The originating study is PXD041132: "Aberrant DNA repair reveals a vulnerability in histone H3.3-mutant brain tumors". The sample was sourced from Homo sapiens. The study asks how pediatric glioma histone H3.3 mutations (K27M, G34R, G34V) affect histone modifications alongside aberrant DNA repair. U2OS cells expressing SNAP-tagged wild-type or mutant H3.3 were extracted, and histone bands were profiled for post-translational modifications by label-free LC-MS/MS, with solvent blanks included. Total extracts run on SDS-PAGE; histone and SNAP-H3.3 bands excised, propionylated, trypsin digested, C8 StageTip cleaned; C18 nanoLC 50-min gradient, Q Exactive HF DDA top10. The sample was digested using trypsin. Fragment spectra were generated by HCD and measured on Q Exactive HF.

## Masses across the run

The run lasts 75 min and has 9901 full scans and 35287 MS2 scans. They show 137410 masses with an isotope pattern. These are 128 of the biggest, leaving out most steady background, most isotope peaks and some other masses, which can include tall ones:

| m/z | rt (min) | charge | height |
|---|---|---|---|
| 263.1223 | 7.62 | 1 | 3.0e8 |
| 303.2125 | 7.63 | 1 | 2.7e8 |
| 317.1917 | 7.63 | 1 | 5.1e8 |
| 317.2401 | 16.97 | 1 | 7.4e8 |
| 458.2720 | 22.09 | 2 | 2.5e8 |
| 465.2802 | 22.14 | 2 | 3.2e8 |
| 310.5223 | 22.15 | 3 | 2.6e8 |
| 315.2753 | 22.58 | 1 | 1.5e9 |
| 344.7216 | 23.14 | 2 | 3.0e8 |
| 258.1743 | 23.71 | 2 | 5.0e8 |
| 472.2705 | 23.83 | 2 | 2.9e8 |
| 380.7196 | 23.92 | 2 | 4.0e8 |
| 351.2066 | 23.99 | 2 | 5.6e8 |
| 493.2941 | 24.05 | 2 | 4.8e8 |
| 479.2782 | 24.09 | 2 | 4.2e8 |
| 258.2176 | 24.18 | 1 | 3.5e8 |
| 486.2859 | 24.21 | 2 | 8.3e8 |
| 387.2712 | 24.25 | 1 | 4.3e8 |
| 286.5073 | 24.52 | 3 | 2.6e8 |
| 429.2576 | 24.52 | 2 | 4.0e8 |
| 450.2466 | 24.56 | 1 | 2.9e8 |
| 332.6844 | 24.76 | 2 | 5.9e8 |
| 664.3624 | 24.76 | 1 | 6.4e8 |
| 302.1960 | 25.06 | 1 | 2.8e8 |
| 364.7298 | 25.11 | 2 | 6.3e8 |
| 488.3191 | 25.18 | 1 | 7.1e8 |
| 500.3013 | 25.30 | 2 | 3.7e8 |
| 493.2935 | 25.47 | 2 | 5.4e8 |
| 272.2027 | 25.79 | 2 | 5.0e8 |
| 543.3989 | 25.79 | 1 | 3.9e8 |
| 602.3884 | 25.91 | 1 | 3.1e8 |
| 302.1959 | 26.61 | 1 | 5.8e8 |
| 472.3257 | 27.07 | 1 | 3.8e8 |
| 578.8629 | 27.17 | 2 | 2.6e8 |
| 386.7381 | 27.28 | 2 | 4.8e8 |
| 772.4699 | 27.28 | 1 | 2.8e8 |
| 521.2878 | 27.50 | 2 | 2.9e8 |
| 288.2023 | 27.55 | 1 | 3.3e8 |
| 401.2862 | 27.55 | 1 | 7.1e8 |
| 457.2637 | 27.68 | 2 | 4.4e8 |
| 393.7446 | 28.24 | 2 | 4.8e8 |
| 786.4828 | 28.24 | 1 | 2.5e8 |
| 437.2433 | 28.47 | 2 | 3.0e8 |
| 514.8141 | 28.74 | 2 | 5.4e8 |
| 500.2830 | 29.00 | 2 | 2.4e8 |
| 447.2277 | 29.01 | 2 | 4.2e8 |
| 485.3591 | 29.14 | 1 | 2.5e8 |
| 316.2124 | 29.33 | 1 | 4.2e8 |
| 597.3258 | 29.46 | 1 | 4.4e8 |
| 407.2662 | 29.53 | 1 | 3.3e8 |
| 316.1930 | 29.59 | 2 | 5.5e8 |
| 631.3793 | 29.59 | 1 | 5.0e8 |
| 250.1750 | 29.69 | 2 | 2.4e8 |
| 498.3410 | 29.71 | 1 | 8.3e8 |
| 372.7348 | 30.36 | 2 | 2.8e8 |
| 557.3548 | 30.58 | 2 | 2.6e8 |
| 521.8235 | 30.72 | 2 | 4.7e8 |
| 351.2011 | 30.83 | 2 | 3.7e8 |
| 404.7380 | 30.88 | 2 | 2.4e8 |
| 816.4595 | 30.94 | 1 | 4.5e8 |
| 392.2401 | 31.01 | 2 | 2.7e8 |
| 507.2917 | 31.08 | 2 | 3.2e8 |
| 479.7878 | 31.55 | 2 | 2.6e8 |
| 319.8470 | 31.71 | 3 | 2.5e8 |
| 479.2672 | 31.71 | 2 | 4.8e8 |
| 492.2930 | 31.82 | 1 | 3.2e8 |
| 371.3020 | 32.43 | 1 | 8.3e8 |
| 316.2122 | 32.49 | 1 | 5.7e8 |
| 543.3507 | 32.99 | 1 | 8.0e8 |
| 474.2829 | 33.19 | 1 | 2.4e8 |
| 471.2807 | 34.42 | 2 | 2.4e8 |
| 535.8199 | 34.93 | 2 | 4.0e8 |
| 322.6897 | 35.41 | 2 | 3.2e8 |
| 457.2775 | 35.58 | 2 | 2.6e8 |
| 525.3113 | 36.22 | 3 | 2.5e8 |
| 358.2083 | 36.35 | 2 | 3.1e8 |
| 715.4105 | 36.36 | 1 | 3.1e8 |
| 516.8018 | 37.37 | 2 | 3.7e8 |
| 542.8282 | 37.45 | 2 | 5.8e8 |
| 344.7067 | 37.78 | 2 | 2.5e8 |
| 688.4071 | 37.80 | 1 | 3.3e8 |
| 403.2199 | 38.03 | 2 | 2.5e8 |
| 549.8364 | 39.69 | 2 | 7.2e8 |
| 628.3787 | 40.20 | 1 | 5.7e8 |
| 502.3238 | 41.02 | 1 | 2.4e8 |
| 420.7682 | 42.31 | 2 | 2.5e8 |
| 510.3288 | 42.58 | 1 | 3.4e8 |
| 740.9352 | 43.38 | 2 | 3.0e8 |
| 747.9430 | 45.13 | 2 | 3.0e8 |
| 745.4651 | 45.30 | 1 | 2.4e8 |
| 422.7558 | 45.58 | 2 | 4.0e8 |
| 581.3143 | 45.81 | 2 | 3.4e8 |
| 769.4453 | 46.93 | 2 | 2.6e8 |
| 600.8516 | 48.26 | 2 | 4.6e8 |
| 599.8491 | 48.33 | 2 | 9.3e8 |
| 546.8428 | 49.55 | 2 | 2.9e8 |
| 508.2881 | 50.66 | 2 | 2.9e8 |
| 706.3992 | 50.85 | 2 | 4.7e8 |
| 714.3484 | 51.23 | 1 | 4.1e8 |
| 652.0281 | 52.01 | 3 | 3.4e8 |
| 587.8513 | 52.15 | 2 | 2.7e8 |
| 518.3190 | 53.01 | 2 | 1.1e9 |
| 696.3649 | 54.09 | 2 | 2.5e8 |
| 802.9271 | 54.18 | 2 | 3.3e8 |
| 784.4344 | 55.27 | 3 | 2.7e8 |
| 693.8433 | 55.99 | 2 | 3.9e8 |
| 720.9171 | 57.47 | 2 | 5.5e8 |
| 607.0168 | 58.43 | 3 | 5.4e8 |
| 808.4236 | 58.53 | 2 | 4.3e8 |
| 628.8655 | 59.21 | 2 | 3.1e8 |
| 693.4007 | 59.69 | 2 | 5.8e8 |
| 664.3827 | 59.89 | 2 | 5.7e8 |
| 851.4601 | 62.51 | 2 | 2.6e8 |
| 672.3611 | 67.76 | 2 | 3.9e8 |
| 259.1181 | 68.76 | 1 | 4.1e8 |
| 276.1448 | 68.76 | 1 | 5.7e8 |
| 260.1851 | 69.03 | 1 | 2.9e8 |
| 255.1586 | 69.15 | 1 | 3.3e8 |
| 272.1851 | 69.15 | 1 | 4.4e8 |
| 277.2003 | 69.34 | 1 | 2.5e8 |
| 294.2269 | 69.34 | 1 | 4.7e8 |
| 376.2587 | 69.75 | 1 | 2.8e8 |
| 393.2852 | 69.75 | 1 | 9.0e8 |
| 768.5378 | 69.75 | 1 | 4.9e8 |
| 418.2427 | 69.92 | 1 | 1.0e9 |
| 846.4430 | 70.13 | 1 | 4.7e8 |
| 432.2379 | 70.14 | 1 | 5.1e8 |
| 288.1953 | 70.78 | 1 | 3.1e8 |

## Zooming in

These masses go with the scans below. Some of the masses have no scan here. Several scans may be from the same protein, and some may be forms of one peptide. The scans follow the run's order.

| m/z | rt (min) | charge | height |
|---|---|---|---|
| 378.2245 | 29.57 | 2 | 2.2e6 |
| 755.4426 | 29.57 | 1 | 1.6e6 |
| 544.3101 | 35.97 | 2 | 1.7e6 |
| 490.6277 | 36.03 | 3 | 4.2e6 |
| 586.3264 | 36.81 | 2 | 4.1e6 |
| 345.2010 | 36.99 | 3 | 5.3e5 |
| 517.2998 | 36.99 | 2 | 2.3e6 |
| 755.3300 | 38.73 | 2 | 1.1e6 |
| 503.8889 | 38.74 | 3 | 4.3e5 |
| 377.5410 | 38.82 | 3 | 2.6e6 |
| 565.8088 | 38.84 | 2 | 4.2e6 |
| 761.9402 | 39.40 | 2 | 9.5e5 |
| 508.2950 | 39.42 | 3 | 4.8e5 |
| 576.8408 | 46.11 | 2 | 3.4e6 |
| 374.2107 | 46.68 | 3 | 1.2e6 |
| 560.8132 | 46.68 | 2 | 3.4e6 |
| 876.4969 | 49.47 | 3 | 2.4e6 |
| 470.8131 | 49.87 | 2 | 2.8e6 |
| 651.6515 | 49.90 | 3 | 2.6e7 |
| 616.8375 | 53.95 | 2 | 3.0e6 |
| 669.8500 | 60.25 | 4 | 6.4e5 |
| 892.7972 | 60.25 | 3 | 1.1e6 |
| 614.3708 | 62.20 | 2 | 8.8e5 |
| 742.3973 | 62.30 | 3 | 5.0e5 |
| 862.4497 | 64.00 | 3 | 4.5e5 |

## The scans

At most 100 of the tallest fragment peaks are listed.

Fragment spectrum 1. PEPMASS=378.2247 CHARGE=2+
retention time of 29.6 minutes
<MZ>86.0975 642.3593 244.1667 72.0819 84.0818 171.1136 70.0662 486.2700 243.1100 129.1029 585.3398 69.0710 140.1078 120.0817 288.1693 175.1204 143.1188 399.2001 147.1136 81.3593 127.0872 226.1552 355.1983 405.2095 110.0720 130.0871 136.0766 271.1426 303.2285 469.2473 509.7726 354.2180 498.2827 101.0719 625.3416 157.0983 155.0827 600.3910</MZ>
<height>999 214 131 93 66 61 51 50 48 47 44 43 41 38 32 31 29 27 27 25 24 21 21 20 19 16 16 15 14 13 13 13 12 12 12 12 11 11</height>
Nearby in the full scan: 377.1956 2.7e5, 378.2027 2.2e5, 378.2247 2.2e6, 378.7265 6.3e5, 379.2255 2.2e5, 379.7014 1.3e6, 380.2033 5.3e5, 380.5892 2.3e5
Peptide: IGVNQPK, probability 0.99
Protein: T-complex protein 1 subunit beta (CCT2, P78371)
Assignments: 147.11 y1, 244.17 y2, 486.27 y4, 585.34 y5, 642.36 y6, 171.11 b2, 129.10 y1-18, 130.09 y1-17, 226.16 y2-18, 354.22 y3-18, 355.20 y3-17, 469.25 y4-17, 143.12 a2, 157.10 int(GV), 243.11 int(NQ), 271.14 int(GVN), 399.20 int(GVNQ), 70.07 P immonium, 72.08 V immonium, 84.08 K-17 immonium, 86.10 L/I immonium, 101.07 Q immonium

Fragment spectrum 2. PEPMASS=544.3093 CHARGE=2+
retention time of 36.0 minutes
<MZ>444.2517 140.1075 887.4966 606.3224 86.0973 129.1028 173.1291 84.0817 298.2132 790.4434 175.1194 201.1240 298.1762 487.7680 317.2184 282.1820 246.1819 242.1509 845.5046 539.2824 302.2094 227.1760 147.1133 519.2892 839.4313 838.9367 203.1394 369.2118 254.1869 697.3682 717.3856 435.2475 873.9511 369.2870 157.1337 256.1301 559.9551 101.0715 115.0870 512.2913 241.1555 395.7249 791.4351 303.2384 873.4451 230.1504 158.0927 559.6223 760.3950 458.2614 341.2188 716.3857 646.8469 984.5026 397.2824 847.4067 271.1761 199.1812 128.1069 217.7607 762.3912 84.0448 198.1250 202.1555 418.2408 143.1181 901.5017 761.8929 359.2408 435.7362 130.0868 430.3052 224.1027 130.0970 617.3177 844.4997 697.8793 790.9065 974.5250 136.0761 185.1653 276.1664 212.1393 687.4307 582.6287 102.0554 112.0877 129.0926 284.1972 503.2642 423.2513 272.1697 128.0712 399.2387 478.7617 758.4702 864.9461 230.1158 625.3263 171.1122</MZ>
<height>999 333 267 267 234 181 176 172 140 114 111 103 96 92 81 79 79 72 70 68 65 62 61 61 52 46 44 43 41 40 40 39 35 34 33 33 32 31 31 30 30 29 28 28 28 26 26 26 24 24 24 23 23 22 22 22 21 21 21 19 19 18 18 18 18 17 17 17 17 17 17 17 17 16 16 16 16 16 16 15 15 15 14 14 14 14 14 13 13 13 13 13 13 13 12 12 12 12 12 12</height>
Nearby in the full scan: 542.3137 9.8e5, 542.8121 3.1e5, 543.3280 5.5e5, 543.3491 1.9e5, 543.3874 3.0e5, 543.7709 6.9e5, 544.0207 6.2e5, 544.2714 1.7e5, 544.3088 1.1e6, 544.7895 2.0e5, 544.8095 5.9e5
Peptide: ISPK[Propionyl]STGSVR, probability 0.90
Protein: ATP-binding cassette sub-family E member 1 (ABCE1, P61221)
Assignments: 175.12 y1, 418.24 y4, 519.29 y5, 606.32 y6, 790.44 y7, 395.72 y7^2+, 887.50 y8, 444.25 y8^2+, 974.53 y9, 487.77 y9^2+, 201.12 b2, 298.18 b3, 158.09 y1-17, 435.25 y8-18^2+, 435.74 y8-17^2+, 478.76 y9-18^2+, 276.17 b5-18^2+, 173.13 a2, 254.19 int(PK[Propionyl]-28), 282.18 int(PK[Propionyl]), 369.21 int(SPK[Propionyl]), 86.10 L/I immonium, 112.09 R-17 immonium

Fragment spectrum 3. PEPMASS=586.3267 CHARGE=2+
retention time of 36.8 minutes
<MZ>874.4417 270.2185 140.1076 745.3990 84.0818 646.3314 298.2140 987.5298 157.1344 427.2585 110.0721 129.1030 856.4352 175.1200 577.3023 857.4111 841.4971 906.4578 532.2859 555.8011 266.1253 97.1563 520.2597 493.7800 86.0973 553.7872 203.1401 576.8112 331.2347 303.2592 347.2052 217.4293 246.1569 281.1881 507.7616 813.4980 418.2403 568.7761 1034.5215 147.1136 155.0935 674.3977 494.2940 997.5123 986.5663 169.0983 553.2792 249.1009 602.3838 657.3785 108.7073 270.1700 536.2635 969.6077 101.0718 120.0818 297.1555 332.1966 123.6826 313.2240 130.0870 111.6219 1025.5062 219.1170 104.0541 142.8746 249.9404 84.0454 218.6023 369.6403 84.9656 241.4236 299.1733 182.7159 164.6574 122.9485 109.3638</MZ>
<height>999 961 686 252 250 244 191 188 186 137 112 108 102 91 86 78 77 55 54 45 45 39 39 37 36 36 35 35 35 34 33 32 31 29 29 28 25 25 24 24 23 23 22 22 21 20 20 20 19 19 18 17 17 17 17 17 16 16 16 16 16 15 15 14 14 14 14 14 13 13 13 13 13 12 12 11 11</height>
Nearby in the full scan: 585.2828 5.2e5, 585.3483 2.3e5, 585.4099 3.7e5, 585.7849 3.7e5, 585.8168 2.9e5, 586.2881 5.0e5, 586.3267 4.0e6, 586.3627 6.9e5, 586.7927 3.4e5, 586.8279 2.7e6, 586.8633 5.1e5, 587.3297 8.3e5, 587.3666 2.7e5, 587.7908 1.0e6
Peptide: K[Propionyl]IEVNNATAR, probability 0.90
Protein: RNA binding protein fox-1 homolog 2 (RBFOX2, O43251) (or a close relative)
Assignments: 175.12 y1, 246.16 y2, 347.21 y3, 418.24 y4, 532.29 y5, 646.33 y6, 745.40 y7, 874.44 y8, 987.53 y9, 298.21 b2, 427.26 b3, 856.44 y8-18, 857.41 y8-17, 281.19 b2-17, 157.13 a1, 270.22 a2, 84.05 E-18 immonium, 86.10 L/I immonium

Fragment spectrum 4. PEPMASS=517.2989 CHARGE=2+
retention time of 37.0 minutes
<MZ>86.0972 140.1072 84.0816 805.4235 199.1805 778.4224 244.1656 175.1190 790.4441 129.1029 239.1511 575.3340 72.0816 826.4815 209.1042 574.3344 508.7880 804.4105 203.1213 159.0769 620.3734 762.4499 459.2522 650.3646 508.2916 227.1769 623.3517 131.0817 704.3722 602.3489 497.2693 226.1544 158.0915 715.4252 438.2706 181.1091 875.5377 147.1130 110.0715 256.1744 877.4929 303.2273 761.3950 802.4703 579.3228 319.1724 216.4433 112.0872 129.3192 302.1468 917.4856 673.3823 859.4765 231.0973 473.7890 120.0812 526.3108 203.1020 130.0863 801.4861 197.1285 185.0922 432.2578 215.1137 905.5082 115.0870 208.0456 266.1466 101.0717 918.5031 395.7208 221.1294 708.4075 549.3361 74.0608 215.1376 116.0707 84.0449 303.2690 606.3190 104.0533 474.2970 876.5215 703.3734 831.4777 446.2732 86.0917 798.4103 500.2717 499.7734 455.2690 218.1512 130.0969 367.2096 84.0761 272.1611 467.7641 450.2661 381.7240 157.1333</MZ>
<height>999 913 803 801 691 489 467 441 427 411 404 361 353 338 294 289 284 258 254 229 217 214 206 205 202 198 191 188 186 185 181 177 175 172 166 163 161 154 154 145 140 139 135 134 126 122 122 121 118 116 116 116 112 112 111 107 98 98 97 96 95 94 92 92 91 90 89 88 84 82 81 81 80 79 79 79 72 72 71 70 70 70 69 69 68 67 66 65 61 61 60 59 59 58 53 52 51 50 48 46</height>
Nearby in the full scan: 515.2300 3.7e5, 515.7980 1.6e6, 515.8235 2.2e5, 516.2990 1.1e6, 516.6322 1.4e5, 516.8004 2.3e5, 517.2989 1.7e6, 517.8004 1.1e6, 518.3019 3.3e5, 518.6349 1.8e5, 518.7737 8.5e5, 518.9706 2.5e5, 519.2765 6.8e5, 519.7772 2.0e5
Peptide: VRQAFLSGR, probability 0.99
Protein: Aldehyde dehydrogenase family 3 member A2 (ALDH3A2, P51648)
Assignments: 175.12 y1, 319.17 y3, 432.26 y4, 579.32 y5, 650.36 y6, 778.42 y7, 467.76 y8^2+, 256.17 b2, 455.27 b4, 602.35 b5, 715.43 b6, 802.47 b7, 859.48 b8, 158.09 y1-17, 215.11 y2-17, 302.15 y3-17, 761.40 y7-17, 917.49 y8-17, 459.25 y8-17^2+, 239.15 b2-17, 367.21 b3-17, 508.29 p-18^2+, 508.79 p-17^2+, 72.08 V immonium, 84.04 Q-17 immonium, 86.10 L/I immonium, 101.07 Q immonium, 112.09 R-17 immonium, 120.08 F immonium

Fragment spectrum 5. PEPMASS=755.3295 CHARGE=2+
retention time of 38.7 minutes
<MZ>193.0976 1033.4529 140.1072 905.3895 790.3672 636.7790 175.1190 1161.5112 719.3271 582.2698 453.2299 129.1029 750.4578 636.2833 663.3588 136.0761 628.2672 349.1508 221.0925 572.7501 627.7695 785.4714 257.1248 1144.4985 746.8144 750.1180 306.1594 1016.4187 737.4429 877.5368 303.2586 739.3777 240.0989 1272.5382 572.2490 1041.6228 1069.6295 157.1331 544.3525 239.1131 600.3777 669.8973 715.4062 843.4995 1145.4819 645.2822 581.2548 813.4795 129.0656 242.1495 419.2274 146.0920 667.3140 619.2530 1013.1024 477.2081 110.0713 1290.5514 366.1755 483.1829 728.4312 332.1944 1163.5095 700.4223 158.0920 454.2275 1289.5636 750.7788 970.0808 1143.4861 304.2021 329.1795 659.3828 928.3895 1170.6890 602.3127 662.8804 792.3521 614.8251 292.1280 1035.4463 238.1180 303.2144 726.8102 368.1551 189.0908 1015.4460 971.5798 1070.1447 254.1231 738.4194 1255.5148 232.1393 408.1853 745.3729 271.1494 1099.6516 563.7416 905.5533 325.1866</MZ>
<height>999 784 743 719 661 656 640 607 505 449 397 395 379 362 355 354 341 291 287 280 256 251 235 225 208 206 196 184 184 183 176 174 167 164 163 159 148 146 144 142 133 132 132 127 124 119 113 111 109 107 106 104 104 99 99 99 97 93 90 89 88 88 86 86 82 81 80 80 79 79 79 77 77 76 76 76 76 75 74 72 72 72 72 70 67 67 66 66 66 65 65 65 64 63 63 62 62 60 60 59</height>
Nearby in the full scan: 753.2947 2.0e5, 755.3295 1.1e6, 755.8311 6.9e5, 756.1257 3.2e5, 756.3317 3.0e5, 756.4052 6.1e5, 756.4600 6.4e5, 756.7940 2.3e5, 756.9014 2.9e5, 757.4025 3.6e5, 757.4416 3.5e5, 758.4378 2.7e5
Peptide: GYQQQDAHEFMR, probability 0.99
Protein: Ubiquitin carboxyl-terminal hydrolase 3 (USP3, Q9Y6I4)
Assignments: 175.12 y1, 306.16 y2, 453.23 y3, 582.27 y4, 719.33 y5, 790.37 y6, 905.39 y7, 1033.45 y8, 1161.51 y9, 581.25 y9^2+, 1289.56 y10, 645.28 y10^2+, 726.81 y11^2+, 221.09 b2, 349.15 b3, 477.21 b4, 928.39 b8, 158.09 y1-17, 1015.45 y8-18, 1016.42 y8-17, 1143.49 y9-18, 572.25 y9-18^2+, 572.75 y9-17^2+, 1272.54 y10-17, 636.28 y10-18^2+, 636.78 y10-17^2+, 193.10 a2, 746.81 p-17^2+, 257.12 int(QQ), 292.13 int(YQ), 110.07 H immonium, 136.08 Y immonium

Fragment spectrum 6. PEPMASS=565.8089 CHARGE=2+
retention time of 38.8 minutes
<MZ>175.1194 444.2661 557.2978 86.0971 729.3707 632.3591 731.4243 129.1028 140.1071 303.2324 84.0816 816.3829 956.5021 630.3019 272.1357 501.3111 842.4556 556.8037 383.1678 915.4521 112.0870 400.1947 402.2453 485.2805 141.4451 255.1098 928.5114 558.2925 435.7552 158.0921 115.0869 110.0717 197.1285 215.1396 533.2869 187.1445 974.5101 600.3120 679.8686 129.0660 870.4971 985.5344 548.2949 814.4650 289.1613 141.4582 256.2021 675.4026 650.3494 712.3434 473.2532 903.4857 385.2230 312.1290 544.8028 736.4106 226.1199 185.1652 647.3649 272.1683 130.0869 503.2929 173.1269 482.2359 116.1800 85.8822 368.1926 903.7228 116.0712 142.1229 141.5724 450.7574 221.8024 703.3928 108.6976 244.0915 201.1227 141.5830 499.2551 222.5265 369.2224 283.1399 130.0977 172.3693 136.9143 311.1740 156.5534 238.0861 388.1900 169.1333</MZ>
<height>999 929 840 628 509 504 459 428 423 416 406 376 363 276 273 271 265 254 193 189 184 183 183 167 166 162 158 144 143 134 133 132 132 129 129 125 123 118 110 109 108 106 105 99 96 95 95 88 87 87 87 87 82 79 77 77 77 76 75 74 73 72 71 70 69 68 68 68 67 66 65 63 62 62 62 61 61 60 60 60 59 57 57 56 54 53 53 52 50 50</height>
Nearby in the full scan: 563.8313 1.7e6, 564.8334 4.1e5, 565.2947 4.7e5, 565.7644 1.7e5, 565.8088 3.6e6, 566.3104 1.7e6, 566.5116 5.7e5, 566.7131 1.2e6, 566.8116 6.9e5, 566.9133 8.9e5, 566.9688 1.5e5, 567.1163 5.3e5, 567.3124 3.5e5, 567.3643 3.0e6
Peptide: AGDRVMVLNR, probability 0.99
Protein: Synaptic vesicle membrane protein VAT-1 homolog (VAT1, Q99536)
Assignments: 175.12 y1, 289.16 y2, 402.25 y3, 501.31 y4, 632.36 y5, 731.42 y6, 444.27 y7^2+, 129.07 b2, 244.09 b3, 400.19 b4, 630.30 b6, 729.37 b7, 842.46 b8, 956.50 b9, 158.09 y1-17, 272.14 y2-17, 385.22 y3-17, 870.50 y7-17, 435.76 y7-17^2+, 985.53 y8-17, 383.17 b4-17, 482.24 b5-17, 712.34 b7-17, 814.47 a8, 556.80 p-18^2+, 557.30 p-17^2+, 86.10 L/I immonium, 112.09 R-17 immonium

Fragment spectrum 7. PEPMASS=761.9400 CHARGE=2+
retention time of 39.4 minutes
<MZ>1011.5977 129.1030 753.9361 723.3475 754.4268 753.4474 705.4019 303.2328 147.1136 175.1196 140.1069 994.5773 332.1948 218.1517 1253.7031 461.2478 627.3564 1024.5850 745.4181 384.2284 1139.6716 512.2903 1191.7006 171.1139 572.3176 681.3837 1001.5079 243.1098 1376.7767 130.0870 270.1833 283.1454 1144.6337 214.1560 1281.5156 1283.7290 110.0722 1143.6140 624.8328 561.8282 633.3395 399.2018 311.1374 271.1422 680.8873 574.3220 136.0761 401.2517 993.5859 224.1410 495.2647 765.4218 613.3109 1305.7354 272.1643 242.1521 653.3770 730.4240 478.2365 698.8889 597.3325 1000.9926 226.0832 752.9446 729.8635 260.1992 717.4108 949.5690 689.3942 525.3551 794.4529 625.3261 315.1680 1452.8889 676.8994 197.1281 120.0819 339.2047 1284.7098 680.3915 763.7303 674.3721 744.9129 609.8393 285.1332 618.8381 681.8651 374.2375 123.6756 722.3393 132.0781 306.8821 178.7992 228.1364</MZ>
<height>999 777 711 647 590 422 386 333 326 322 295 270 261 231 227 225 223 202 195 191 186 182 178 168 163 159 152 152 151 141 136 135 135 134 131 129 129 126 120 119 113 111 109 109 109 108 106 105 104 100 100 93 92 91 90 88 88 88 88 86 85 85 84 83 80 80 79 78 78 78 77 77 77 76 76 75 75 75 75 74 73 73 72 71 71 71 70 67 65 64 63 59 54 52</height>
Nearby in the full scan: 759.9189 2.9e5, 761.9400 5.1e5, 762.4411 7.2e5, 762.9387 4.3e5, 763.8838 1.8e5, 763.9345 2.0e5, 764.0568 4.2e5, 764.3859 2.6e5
Compared with scan 1, the neutral mass is about 767.43 Da heavier. Recurring here: that scan's b2 and y1. Shifted by that mass: scan 1's y2 to 1011.60 (y8 here), y4 to 1253.70 (y10 here).
Peptide: IGVNQPK[Propionyl]RIENAK, probability 0.90
Protein: T-complex protein 1 subunit beta (CCT2, P78371)
Assignments: 147.11 y1, 218.15 y2, 332.19 y3, 461.25 y4, 574.32 y5, 730.42 y6, 1011.60 y8, 1139.67 y9, 1253.70 y10, 627.36 y10^2+, 676.90 y11^2+, 705.40 y12^2+, 171.11 b2, 270.18 b3, 384.23 b4, 512.29 b5, 949.57 b8, 1191.70 b10, 1305.74 b11, 653.38 b11^2+, 1376.78 b12, 129.10 y1-18, 130.09 y1-17, 315.17 y3-17, 993.59 y8-18, 994.58 y8-17, 561.83 y9-17^2+, 618.84 y10-17^2+, 495.26 b5-17, 752.94 p-18^2+, 271.14 int(GVN), 399.20 int(GVNQ), 794.45 int(PK[Propionyl]RIEN)

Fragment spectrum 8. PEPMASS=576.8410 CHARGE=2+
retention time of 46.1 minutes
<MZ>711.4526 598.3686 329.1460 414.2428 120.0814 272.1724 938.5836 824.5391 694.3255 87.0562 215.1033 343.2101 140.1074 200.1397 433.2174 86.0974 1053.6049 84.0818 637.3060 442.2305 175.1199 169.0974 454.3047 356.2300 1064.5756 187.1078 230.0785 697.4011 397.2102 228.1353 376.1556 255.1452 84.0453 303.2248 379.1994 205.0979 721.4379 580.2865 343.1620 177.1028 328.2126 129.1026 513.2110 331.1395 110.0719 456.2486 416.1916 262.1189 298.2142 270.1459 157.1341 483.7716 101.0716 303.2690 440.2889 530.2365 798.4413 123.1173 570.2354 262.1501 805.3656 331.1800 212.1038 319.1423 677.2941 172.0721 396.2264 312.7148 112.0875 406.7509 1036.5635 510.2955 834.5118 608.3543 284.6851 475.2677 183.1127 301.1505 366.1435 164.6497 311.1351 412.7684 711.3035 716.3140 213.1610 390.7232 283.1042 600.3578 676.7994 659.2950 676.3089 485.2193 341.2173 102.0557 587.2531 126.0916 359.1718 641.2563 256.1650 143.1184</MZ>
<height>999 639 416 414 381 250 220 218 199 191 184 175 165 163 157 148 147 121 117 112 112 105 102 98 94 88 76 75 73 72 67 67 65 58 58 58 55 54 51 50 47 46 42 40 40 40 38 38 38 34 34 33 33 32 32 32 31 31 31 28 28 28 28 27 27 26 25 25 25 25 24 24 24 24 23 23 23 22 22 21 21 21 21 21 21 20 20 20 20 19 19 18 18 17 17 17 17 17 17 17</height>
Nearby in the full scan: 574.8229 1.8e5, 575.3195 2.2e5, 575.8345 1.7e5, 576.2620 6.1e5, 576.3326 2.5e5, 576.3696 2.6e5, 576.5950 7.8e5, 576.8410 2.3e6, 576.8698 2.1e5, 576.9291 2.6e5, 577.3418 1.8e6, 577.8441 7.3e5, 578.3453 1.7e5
Peptide: VDNIIK[Propionyl]AAPR, probability 0.90
Protein: T-complex protein 1 subunit beta (CCT2, P78371)
Assignments: 175.12 y1, 272.17 y2, 343.21 y3, 414.24 y4, 598.37 y5, 711.45 y6, 356.23 y6^2+, 824.54 y7, 412.77 y7^2+, 938.58 y8, 1053.60 y9, 215.10 b2, 329.15 b3, 442.23 b4, 255.15 y2-17, 311.14 b3-18, 187.11 a2, 301.15 a3, 169.10 int(AP), 200.14 int(NI-28), 228.14 int(NI), 230.08 int(DN), 256.17 int(K[Propionyl]A), 298.21 int(IK[Propionyl]), 341.22 int(NII), 343.16 int(DNI), 440.29 int(IK[Propionyl]AA), 456.25 int(DNII), 86.10 L/I immonium, 87.06 N immonium, 112.09 R-17 immonium

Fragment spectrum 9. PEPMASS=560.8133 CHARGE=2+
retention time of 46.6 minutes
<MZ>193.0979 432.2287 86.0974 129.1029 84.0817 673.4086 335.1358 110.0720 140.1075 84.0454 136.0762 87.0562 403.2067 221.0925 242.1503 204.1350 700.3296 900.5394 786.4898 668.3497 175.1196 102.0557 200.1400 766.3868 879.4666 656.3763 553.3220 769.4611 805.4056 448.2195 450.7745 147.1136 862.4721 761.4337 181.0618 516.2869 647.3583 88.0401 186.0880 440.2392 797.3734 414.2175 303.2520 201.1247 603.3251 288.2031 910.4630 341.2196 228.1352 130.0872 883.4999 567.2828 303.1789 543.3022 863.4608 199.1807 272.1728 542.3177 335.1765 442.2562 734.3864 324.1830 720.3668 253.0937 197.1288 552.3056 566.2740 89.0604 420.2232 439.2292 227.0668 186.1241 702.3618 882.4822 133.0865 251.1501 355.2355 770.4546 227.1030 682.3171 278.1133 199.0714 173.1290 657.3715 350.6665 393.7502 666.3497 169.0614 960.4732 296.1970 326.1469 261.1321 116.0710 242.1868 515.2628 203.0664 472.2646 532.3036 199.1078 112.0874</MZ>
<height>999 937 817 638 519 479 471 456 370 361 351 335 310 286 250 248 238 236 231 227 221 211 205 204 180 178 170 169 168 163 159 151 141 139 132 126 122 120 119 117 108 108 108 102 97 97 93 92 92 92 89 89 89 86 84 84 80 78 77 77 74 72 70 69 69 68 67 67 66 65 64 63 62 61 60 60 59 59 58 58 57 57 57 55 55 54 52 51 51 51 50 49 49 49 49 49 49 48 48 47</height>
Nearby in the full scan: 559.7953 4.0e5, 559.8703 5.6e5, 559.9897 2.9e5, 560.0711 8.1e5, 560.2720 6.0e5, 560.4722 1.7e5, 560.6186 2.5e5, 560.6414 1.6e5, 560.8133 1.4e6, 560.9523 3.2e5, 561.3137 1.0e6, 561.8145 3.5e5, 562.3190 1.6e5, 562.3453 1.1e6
Peptide: GYNLLKPMGK, probability 0.99
Protein: Synaptic vesicle membrane protein VAT-1 homolog (VAT1, Q99536)
Assignments: 147.11 y1, 204.14 y2, 335.18 y3, 432.23 y4, 673.41 y6, 786.49 y7, 393.75 y7^2+, 900.54 y8, 450.77 y8^2+, 532.30 y9^2+, 221.09 b2, 335.14 b3, 448.22 b4, 129.10 y1-18, 130.09 y1-17, 186.12 y2-18, 414.22 y4-18, 656.38 y6-17, 769.46 y7-17, 442.26 y8-17^2+, 193.10 a2, 420.22 a4, 552.31 p-17^2+, 200.14 int(NL-28), 228.14 int(NL), 242.19 int(LK), 278.11 int(YN), 341.22 int(NLL), 84.08 K-17 immonium, 86.10 L/I immonium, 87.06 N immonium, 136.08 Y immonium

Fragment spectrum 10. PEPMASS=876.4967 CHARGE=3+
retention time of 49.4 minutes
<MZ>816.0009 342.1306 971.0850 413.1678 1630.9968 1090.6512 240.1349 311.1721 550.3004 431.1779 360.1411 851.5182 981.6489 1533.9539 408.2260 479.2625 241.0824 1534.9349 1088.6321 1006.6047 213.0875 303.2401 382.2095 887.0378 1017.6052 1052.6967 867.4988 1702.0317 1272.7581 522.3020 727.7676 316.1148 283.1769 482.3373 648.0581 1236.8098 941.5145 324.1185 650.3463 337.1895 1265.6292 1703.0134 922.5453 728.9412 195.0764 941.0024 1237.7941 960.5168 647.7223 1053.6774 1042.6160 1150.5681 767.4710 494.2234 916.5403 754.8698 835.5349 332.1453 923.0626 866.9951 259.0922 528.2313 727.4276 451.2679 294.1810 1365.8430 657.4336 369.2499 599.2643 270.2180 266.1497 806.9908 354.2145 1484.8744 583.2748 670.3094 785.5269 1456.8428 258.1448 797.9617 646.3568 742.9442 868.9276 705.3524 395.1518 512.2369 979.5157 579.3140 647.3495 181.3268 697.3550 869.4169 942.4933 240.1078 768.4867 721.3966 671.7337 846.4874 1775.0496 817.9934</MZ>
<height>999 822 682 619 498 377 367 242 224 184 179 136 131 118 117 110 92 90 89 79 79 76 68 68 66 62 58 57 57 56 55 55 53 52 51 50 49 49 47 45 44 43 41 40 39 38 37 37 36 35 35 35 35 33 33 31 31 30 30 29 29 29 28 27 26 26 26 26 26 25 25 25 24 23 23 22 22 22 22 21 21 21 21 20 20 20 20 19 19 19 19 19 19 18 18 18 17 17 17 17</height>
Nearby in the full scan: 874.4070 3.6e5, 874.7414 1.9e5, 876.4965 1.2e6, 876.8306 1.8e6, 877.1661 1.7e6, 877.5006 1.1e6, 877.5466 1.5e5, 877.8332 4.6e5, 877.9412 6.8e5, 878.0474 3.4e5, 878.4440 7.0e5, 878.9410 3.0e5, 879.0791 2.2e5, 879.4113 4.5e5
Peptide: none found

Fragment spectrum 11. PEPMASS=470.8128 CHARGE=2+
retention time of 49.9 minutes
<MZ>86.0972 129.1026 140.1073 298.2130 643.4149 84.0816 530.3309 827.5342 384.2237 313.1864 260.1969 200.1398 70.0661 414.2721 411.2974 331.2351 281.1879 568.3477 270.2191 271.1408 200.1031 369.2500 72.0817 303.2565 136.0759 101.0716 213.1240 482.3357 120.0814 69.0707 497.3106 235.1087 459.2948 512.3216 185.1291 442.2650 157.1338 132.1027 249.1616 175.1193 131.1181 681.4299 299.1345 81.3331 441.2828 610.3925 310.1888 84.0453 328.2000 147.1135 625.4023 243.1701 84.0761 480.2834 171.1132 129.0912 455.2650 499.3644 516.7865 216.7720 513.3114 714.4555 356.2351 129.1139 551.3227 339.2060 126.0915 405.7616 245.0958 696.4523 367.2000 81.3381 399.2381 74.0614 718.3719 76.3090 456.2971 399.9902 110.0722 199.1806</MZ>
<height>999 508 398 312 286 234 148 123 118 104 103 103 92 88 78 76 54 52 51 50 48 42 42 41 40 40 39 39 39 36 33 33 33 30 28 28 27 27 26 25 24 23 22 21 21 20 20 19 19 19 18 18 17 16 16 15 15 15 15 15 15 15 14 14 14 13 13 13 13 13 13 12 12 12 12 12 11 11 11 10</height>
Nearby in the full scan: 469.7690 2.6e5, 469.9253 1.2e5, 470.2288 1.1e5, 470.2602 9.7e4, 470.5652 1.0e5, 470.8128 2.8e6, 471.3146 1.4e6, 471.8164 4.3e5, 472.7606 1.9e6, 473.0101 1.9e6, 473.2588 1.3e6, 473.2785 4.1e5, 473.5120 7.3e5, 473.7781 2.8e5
Peptide: IK[Propionyl]LAQAKL, probability 0.90
Protein: Isocitrate dehydrogenase [NADP] cytoplasmic (IDH1, O75874)
Assignments: 132.10 y1, 260.20 y2, 331.24 y3, 459.29 y4, 530.33 y5, 643.41 y6, 827.53 y7, 414.27 y7^2+, 298.21 b2, 411.30 b3, 482.34 b4, 610.39 b5, 681.43 b6, 243.17 y2-17, 441.28 y4-18, 442.27 y4-17, 405.76 y7-17^2+, 281.19 b2-17, 270.22 a2, 157.13 int(LA-28), 185.13 int(LA), 200.10 int(AQ), 200.14 int(AK), 271.14 int(AQA), 313.19 int(LAQ), 328.20 int(QAK), 369.25 int(K[Propionyl]LA), 384.22 int(LAQA), 399.24 int(AQAK), 497.31 int(K[Propionyl]LAQ), 84.05 Q-17 immonium, 84.08 K-17 immonium, 86.10 L/I immonium, 101.07 Q immonium

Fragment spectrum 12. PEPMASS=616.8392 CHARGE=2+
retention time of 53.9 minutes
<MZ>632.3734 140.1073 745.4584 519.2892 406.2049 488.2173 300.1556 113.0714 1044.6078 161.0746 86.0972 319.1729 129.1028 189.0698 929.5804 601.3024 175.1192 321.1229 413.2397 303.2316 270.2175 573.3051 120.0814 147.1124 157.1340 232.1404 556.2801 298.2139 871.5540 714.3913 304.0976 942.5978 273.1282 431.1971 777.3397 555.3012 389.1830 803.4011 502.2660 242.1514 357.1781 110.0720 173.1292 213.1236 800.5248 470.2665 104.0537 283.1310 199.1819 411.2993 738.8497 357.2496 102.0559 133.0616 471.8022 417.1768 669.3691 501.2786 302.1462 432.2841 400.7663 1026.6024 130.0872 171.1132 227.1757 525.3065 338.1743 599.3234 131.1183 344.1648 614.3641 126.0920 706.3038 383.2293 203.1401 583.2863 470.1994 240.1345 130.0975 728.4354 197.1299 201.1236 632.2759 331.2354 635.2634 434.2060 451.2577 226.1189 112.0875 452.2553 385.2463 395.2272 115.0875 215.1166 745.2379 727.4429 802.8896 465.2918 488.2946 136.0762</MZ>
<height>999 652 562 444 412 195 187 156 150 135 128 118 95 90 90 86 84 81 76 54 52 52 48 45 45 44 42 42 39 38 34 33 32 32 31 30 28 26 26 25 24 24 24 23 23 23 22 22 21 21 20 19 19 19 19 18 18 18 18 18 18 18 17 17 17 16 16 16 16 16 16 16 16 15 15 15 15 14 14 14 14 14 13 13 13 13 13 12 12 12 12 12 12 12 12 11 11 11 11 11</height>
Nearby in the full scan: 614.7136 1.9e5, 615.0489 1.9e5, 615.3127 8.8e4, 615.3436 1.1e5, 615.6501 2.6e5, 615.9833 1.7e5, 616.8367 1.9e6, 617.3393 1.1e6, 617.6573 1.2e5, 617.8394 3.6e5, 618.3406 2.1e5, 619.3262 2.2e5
Peptide: GMDK[Propionyl]ILLSSGR, probability 0.90
Protein: T-complex protein 1 subunit beta (CCT2, P78371)
Assignments: 175.12 y1, 232.14 y2, 319.17 y3, 406.20 y4, 519.29 y5, 632.37 y6, 745.46 y7, 929.58 y8, 465.29 y8^2+, 1044.61 y9, 189.07 b2, 304.10 b3, 488.22 b4, 601.30 b5, 714.39 b6, 215.12 y2-17, 302.15 y3-17, 389.18 y4-17, 502.27 y5-17, 614.36 y6-18, 727.44 y7-18, 728.44 y7-17, 1026.60 y9-18, 583.29 b5-18, 161.07 a2, 573.31 a5, 173.13 int(LS-28), 199.18 int(IL-28), 201.12 int(LS), 227.18 int(IL), 270.22 int(K[Propionyl]I-28), 298.21 int(K[Propionyl]I), 300.16 int(DK[Propionyl]), 411.30 int(K[Propionyl]IL), 413.24 int(DK[Propionyl]I), 431.20 int(MDK[Propionyl]), 86.10 L/I immonium, 104.05 M immonium, 112.09 R-17 immonium

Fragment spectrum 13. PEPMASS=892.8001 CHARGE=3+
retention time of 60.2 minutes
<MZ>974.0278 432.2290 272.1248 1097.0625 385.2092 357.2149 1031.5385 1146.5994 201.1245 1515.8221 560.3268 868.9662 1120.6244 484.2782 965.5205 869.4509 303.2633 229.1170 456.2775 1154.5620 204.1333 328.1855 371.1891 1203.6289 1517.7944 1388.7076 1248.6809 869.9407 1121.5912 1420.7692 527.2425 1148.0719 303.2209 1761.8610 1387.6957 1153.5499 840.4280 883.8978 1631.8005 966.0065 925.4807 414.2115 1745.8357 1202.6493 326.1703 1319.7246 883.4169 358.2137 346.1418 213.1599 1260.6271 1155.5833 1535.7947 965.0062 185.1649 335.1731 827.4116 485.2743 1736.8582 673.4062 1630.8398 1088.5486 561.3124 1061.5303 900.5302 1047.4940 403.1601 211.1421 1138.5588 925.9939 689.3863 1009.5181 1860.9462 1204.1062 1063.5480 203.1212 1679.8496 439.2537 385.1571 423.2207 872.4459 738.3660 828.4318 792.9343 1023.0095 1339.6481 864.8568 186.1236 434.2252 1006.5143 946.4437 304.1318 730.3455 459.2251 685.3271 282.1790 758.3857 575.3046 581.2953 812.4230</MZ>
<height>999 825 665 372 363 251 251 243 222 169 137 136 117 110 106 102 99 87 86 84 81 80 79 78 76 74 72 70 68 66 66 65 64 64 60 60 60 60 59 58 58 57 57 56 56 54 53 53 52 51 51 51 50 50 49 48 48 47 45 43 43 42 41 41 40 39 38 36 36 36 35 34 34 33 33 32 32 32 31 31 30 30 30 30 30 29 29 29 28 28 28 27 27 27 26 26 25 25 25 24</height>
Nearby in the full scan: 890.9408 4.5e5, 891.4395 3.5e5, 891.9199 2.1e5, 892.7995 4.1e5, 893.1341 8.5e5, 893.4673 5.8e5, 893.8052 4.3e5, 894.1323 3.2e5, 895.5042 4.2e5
Against scan 9, the neutral mass is about 1555.77 Da heavier. The peaks in common include scan 9's y2, y3, y4, y6 and y8.
Peptide: GVDIVMDPLGGSDTAKGYNLLKPMGK, probability 0.99
Protein: Synaptic vesicle membrane protein VAT-1 homolog (VAT1, Q99536)
Assignments: 204.13 y2, 335.17 y3, 432.23 y4, 560.33 y5, 673.41 y6, 900.53 y8, 1120.62 y10, 1319.72 y12, 1535.79 y14, 1679.85 y16, 840.43 y16^2+, 868.97 y17^2+, 925.48 y18^2+, 974.03 y19^2+, 1031.54 y20^2+, 1097.06 y21^2+, 1146.60 y22^2+, 1260.63 y24^2+, 272.12 b3, 385.21 b4, 484.28 b5, 730.35 b7, 827.41 b8, 186.12 y2-18, 1517.79 y14-18, 965.01 y19-18^2+, 965.52 y19-17^2+, 1023.01 y20-17^2+, 1088.55 y21-17^2+, 357.21 a4, 185.16 int(IV-28), 201.12 int(DI-28), 213.16 int(IV), 229.12 int(DI), 326.17 int(DPL), 328.19 int(VDI), 346.14 int(VMD), 459.23 int(DIVM)

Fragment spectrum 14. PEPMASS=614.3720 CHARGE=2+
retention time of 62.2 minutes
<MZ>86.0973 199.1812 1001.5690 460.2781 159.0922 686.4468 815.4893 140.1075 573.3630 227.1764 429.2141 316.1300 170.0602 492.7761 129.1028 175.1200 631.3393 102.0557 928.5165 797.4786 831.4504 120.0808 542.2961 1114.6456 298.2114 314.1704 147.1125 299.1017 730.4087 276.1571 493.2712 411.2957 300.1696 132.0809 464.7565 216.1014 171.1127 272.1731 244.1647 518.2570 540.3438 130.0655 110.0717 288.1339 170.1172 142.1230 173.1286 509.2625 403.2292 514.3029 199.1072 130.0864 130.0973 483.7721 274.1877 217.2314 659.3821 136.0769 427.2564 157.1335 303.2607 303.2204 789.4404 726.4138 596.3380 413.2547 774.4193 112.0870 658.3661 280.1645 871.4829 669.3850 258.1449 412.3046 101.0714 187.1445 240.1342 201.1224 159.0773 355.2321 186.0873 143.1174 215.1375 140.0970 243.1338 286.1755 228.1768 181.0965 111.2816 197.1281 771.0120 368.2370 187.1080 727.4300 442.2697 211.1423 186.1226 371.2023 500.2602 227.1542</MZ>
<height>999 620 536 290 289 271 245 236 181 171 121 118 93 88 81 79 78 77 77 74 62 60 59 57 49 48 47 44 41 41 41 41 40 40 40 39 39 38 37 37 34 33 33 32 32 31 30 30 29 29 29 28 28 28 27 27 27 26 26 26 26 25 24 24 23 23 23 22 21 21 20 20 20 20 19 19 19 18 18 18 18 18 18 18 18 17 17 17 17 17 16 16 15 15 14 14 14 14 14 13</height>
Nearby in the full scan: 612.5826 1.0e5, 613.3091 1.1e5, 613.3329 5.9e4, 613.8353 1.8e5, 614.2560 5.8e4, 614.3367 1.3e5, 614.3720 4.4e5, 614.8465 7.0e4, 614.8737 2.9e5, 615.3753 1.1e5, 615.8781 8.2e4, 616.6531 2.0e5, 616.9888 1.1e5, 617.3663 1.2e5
Peptide: IIWELIK[Propionyl]EK, probability 0.90
Protein: Isocitrate dehydrogenase [NADP] cytoplasmic (IDH1, O75874)
Assignments: 147.11 y1, 276.16 y2, 460.28 y3, 573.36 y4, 686.45 y5, 815.49 y6, 1001.57 y7, 1114.65 y8, 227.18 b2, 413.25 b3, 542.30 b4, 129.10 y1-18, 130.09 y1-17, 258.14 y2-18, 442.27 y3-18, 797.48 y6-18, 492.78 y7-17^2+, 199.18 a2, 514.30 a4, 215.14 int(EL-28), 243.13 int(EL), 286.18 int(K[Propionyl]E-28), 288.13 int(WE-28), 298.21 int(IK[Propionyl]), 300.17 int(IW), 314.17 int(K[Propionyl]E), 316.13 int(WE), 411.30 int(LIK[Propionyl]), 427.26 int(IK[Propionyl]E), 429.21 int(IWE), 540.34 int(ELIK[Propionyl]), 86.10 L/I immonium, 102.06 E immonium, 159.09 W immonium

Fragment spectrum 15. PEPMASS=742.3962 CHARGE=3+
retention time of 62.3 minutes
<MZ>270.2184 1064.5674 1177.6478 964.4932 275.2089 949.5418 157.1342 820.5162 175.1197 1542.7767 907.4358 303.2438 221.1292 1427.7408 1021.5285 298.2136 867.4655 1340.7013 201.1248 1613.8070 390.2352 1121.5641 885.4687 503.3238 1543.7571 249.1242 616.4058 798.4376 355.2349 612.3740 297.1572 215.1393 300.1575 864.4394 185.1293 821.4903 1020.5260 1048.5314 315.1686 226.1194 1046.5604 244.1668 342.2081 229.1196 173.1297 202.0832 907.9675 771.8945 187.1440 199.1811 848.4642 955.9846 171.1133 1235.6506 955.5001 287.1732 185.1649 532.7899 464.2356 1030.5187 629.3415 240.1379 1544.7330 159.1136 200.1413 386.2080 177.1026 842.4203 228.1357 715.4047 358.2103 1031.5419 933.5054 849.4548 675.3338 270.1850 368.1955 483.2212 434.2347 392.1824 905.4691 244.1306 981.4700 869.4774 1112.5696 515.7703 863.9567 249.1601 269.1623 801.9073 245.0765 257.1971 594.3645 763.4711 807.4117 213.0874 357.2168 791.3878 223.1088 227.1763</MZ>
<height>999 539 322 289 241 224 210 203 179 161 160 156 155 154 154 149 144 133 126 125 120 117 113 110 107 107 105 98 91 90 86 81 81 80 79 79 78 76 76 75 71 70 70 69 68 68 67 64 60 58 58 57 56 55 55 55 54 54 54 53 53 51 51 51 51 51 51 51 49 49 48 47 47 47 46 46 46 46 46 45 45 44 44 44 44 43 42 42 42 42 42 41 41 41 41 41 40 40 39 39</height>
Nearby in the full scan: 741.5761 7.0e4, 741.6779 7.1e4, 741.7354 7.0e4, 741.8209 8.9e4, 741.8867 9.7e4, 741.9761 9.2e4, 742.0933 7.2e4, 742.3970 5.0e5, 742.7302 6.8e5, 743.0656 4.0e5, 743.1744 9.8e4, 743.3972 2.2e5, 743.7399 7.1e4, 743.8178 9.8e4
Peptide: [Propionyl]-KLGGSLADSYLDEGFLLDKK, probability 0.80 / K[Propionyl]LGGSLADSYLDEGFLLDKK, probability 0.10
Protein: T-complex protein 1 subunit beta (CCT2, P78371)
Assignments under the best match: 275.21 y2, 390.24 y3, 503.32 y4, 616.41 y5, 763.47 y6, 949.54 y8, 1064.57 y9, 532.79 y9^2+, 1177.65 y10, 1340.70 y11, 1427.74 y12, 1542.78 y13, 771.89 y13^2+, 1613.81 y14, 807.41 y14^2+, 863.96 y15^2+, 964.49 y18^2+, 185.13 b1, 298.21 b2, 355.23 b3, 612.37 b6, 342.21 b7^2+, 798.44 b8, 885.47 b9, 1048.53 b10, 257.20 y2-18, 1046.56 y9-18, 955.98 y18-17^2+, 594.36 b6-18, 867.47 b9-18, 434.23 b9-18^2+, 1030.52 b10-18, 515.77 b10-18^2+, 1031.54 b19-17^2+, 157.13 a1, 270.22 a2, 171.11 int(LG), 173.13 int(SL-28), 199.18 int(LL-28), 201.12 int(SL), 202.08 int(GGS), 227.18 int(LL), 228.14 int(LGG), 229.12 int(LD), 244.13 int(DK), 245.08 int(DE), 300.16 int(LAD), 315.17 int(LGGS), 357.22 int(LDK), 392.18 int(YLD)

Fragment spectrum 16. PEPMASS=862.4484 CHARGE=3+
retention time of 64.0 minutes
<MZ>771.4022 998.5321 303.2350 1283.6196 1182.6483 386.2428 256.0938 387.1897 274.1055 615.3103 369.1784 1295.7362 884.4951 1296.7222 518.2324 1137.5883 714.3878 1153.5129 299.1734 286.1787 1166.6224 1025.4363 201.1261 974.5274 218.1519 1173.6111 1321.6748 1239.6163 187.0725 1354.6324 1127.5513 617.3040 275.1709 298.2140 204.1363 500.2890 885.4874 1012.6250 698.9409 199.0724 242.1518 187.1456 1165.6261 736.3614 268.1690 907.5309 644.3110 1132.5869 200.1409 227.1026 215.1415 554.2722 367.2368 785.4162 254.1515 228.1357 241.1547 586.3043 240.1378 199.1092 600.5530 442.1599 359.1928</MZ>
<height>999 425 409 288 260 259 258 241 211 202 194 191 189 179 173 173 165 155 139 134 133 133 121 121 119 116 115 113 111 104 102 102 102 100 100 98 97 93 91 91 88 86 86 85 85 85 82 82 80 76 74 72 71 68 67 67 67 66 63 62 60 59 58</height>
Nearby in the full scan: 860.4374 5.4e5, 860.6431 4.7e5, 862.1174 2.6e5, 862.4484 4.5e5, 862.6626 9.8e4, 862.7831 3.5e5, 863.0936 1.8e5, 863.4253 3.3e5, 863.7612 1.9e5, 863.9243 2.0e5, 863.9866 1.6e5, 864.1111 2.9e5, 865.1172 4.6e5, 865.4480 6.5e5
Peptide: DASLMVTNDGATILK[Propionyl]NIGVDNPAAK isolated at M+1, probability 0.85
Protein: T-complex protein 1 subunit beta (CCT2, P78371)
Assignments: 218.15 y2, 386.24 y4, 500.29 y5, 615.31 y6, 714.39 y7, 771.40 y8, 884.50 y9, 998.53 y10, 1182.65 y11, 1295.74 y12, 187.07 b2, 274.11 b3, 387.19 b4, 518.23 b5, 617.30 b6, 200.14 y2-18, 201.13 y2-17, 1165.63 y11-17, 256.09 b3-18, 369.18 b4-18, 785.42 b15-17^2+, 359.19 a4, 187.15 int(TI-28), 215.14 int(TI), 228.14 int(NI), 240.14 int(PAA), 268.17 int(ATI-18), 286.18 int(ATI), 298.21 int(LK[Propionyl]), 299.17 int(K[Propionyl]N), 1166.62 y11-17 iso1

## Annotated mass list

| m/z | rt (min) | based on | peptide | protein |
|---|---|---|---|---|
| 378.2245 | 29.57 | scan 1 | IGVNQPK | CCT2 |
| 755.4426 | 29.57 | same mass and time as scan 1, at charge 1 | IGVNQPK | CCT2 |
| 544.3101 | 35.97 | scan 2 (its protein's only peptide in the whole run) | ISPK[Propionyl]STGSVR | ABCE1 (rests on one peptide) |
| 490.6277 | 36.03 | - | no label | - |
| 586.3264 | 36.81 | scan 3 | K[Propionyl]IEVNNATAR | RBFOX2 (or a close relative) |
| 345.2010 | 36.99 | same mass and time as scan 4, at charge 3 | VRQAFLSGR | ALDH3A2 |
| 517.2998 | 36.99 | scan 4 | VRQAFLSGR | ALDH3A2 |
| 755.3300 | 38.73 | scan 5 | GYQQQDAHEFMR | USP3 |
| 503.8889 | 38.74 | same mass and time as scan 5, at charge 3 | GYQQQDAHEFMR | USP3 |
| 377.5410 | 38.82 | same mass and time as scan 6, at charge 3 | AGDRVMVLNR | VAT1 |
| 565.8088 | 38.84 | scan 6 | AGDRVMVLNR | VAT1 |
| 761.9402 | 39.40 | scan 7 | IGVNQPK[Propionyl]RIENAK | CCT2 |
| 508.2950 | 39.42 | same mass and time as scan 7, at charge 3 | IGVNQPK[Propionyl]RIENAK | CCT2 |
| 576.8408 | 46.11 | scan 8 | VDNIIK[Propionyl]AAPR | CCT2 |
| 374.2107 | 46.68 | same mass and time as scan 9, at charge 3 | GYNLLKPMGK | VAT1 |
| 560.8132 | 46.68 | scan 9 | GYNLLKPMGK | VAT1 |
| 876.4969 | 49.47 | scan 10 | no label | - |
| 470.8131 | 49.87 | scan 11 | IK[Propionyl]LAQAKL | IDH1 |
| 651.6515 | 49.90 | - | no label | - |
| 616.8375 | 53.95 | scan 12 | GMDK[Propionyl]ILLSSGR | CCT2 |
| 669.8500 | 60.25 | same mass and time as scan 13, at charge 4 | GVDIVMDPLGGSDTAKGYNLLKPMGK | VAT1 |
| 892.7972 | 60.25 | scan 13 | GVDIVMDPLGGSDTAKGYNLLKPMGK | VAT1 |
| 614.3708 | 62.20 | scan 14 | IIWELIK[Propionyl]EK | IDH1 |
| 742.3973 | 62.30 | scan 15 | [Propionyl]-KLGGSLADSYLDEGFLLDKK (site uncertain) | CCT2 |
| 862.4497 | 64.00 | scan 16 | DASLMVTNDGATILK[Propionyl]NIGVDNPAAK isolated at M+1 | CCT2 |

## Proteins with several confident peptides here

- Scans 1, 7, 8, 12, 15 and 16: 6 peptides of T-complex protein 1 subunit beta (CCT2, P78371). These scans cover residues 47-82, 204-236 and 517-526 of its 535 residues.
- Scans 6, 9 and 13: 3 peptides of Synaptic vesicle membrane protein VAT-1 homolog (VAT1, Q99536). These scans cover residues 130-139 and 256-281 of its 393 residues.
- Scans 11 and 14: 2 peptides of Isocitrate dehydrogenase [NADP] cytoplasmic (IDH1, O75874). These scans cover residues 21-29 and 407-414 of its 414 residues.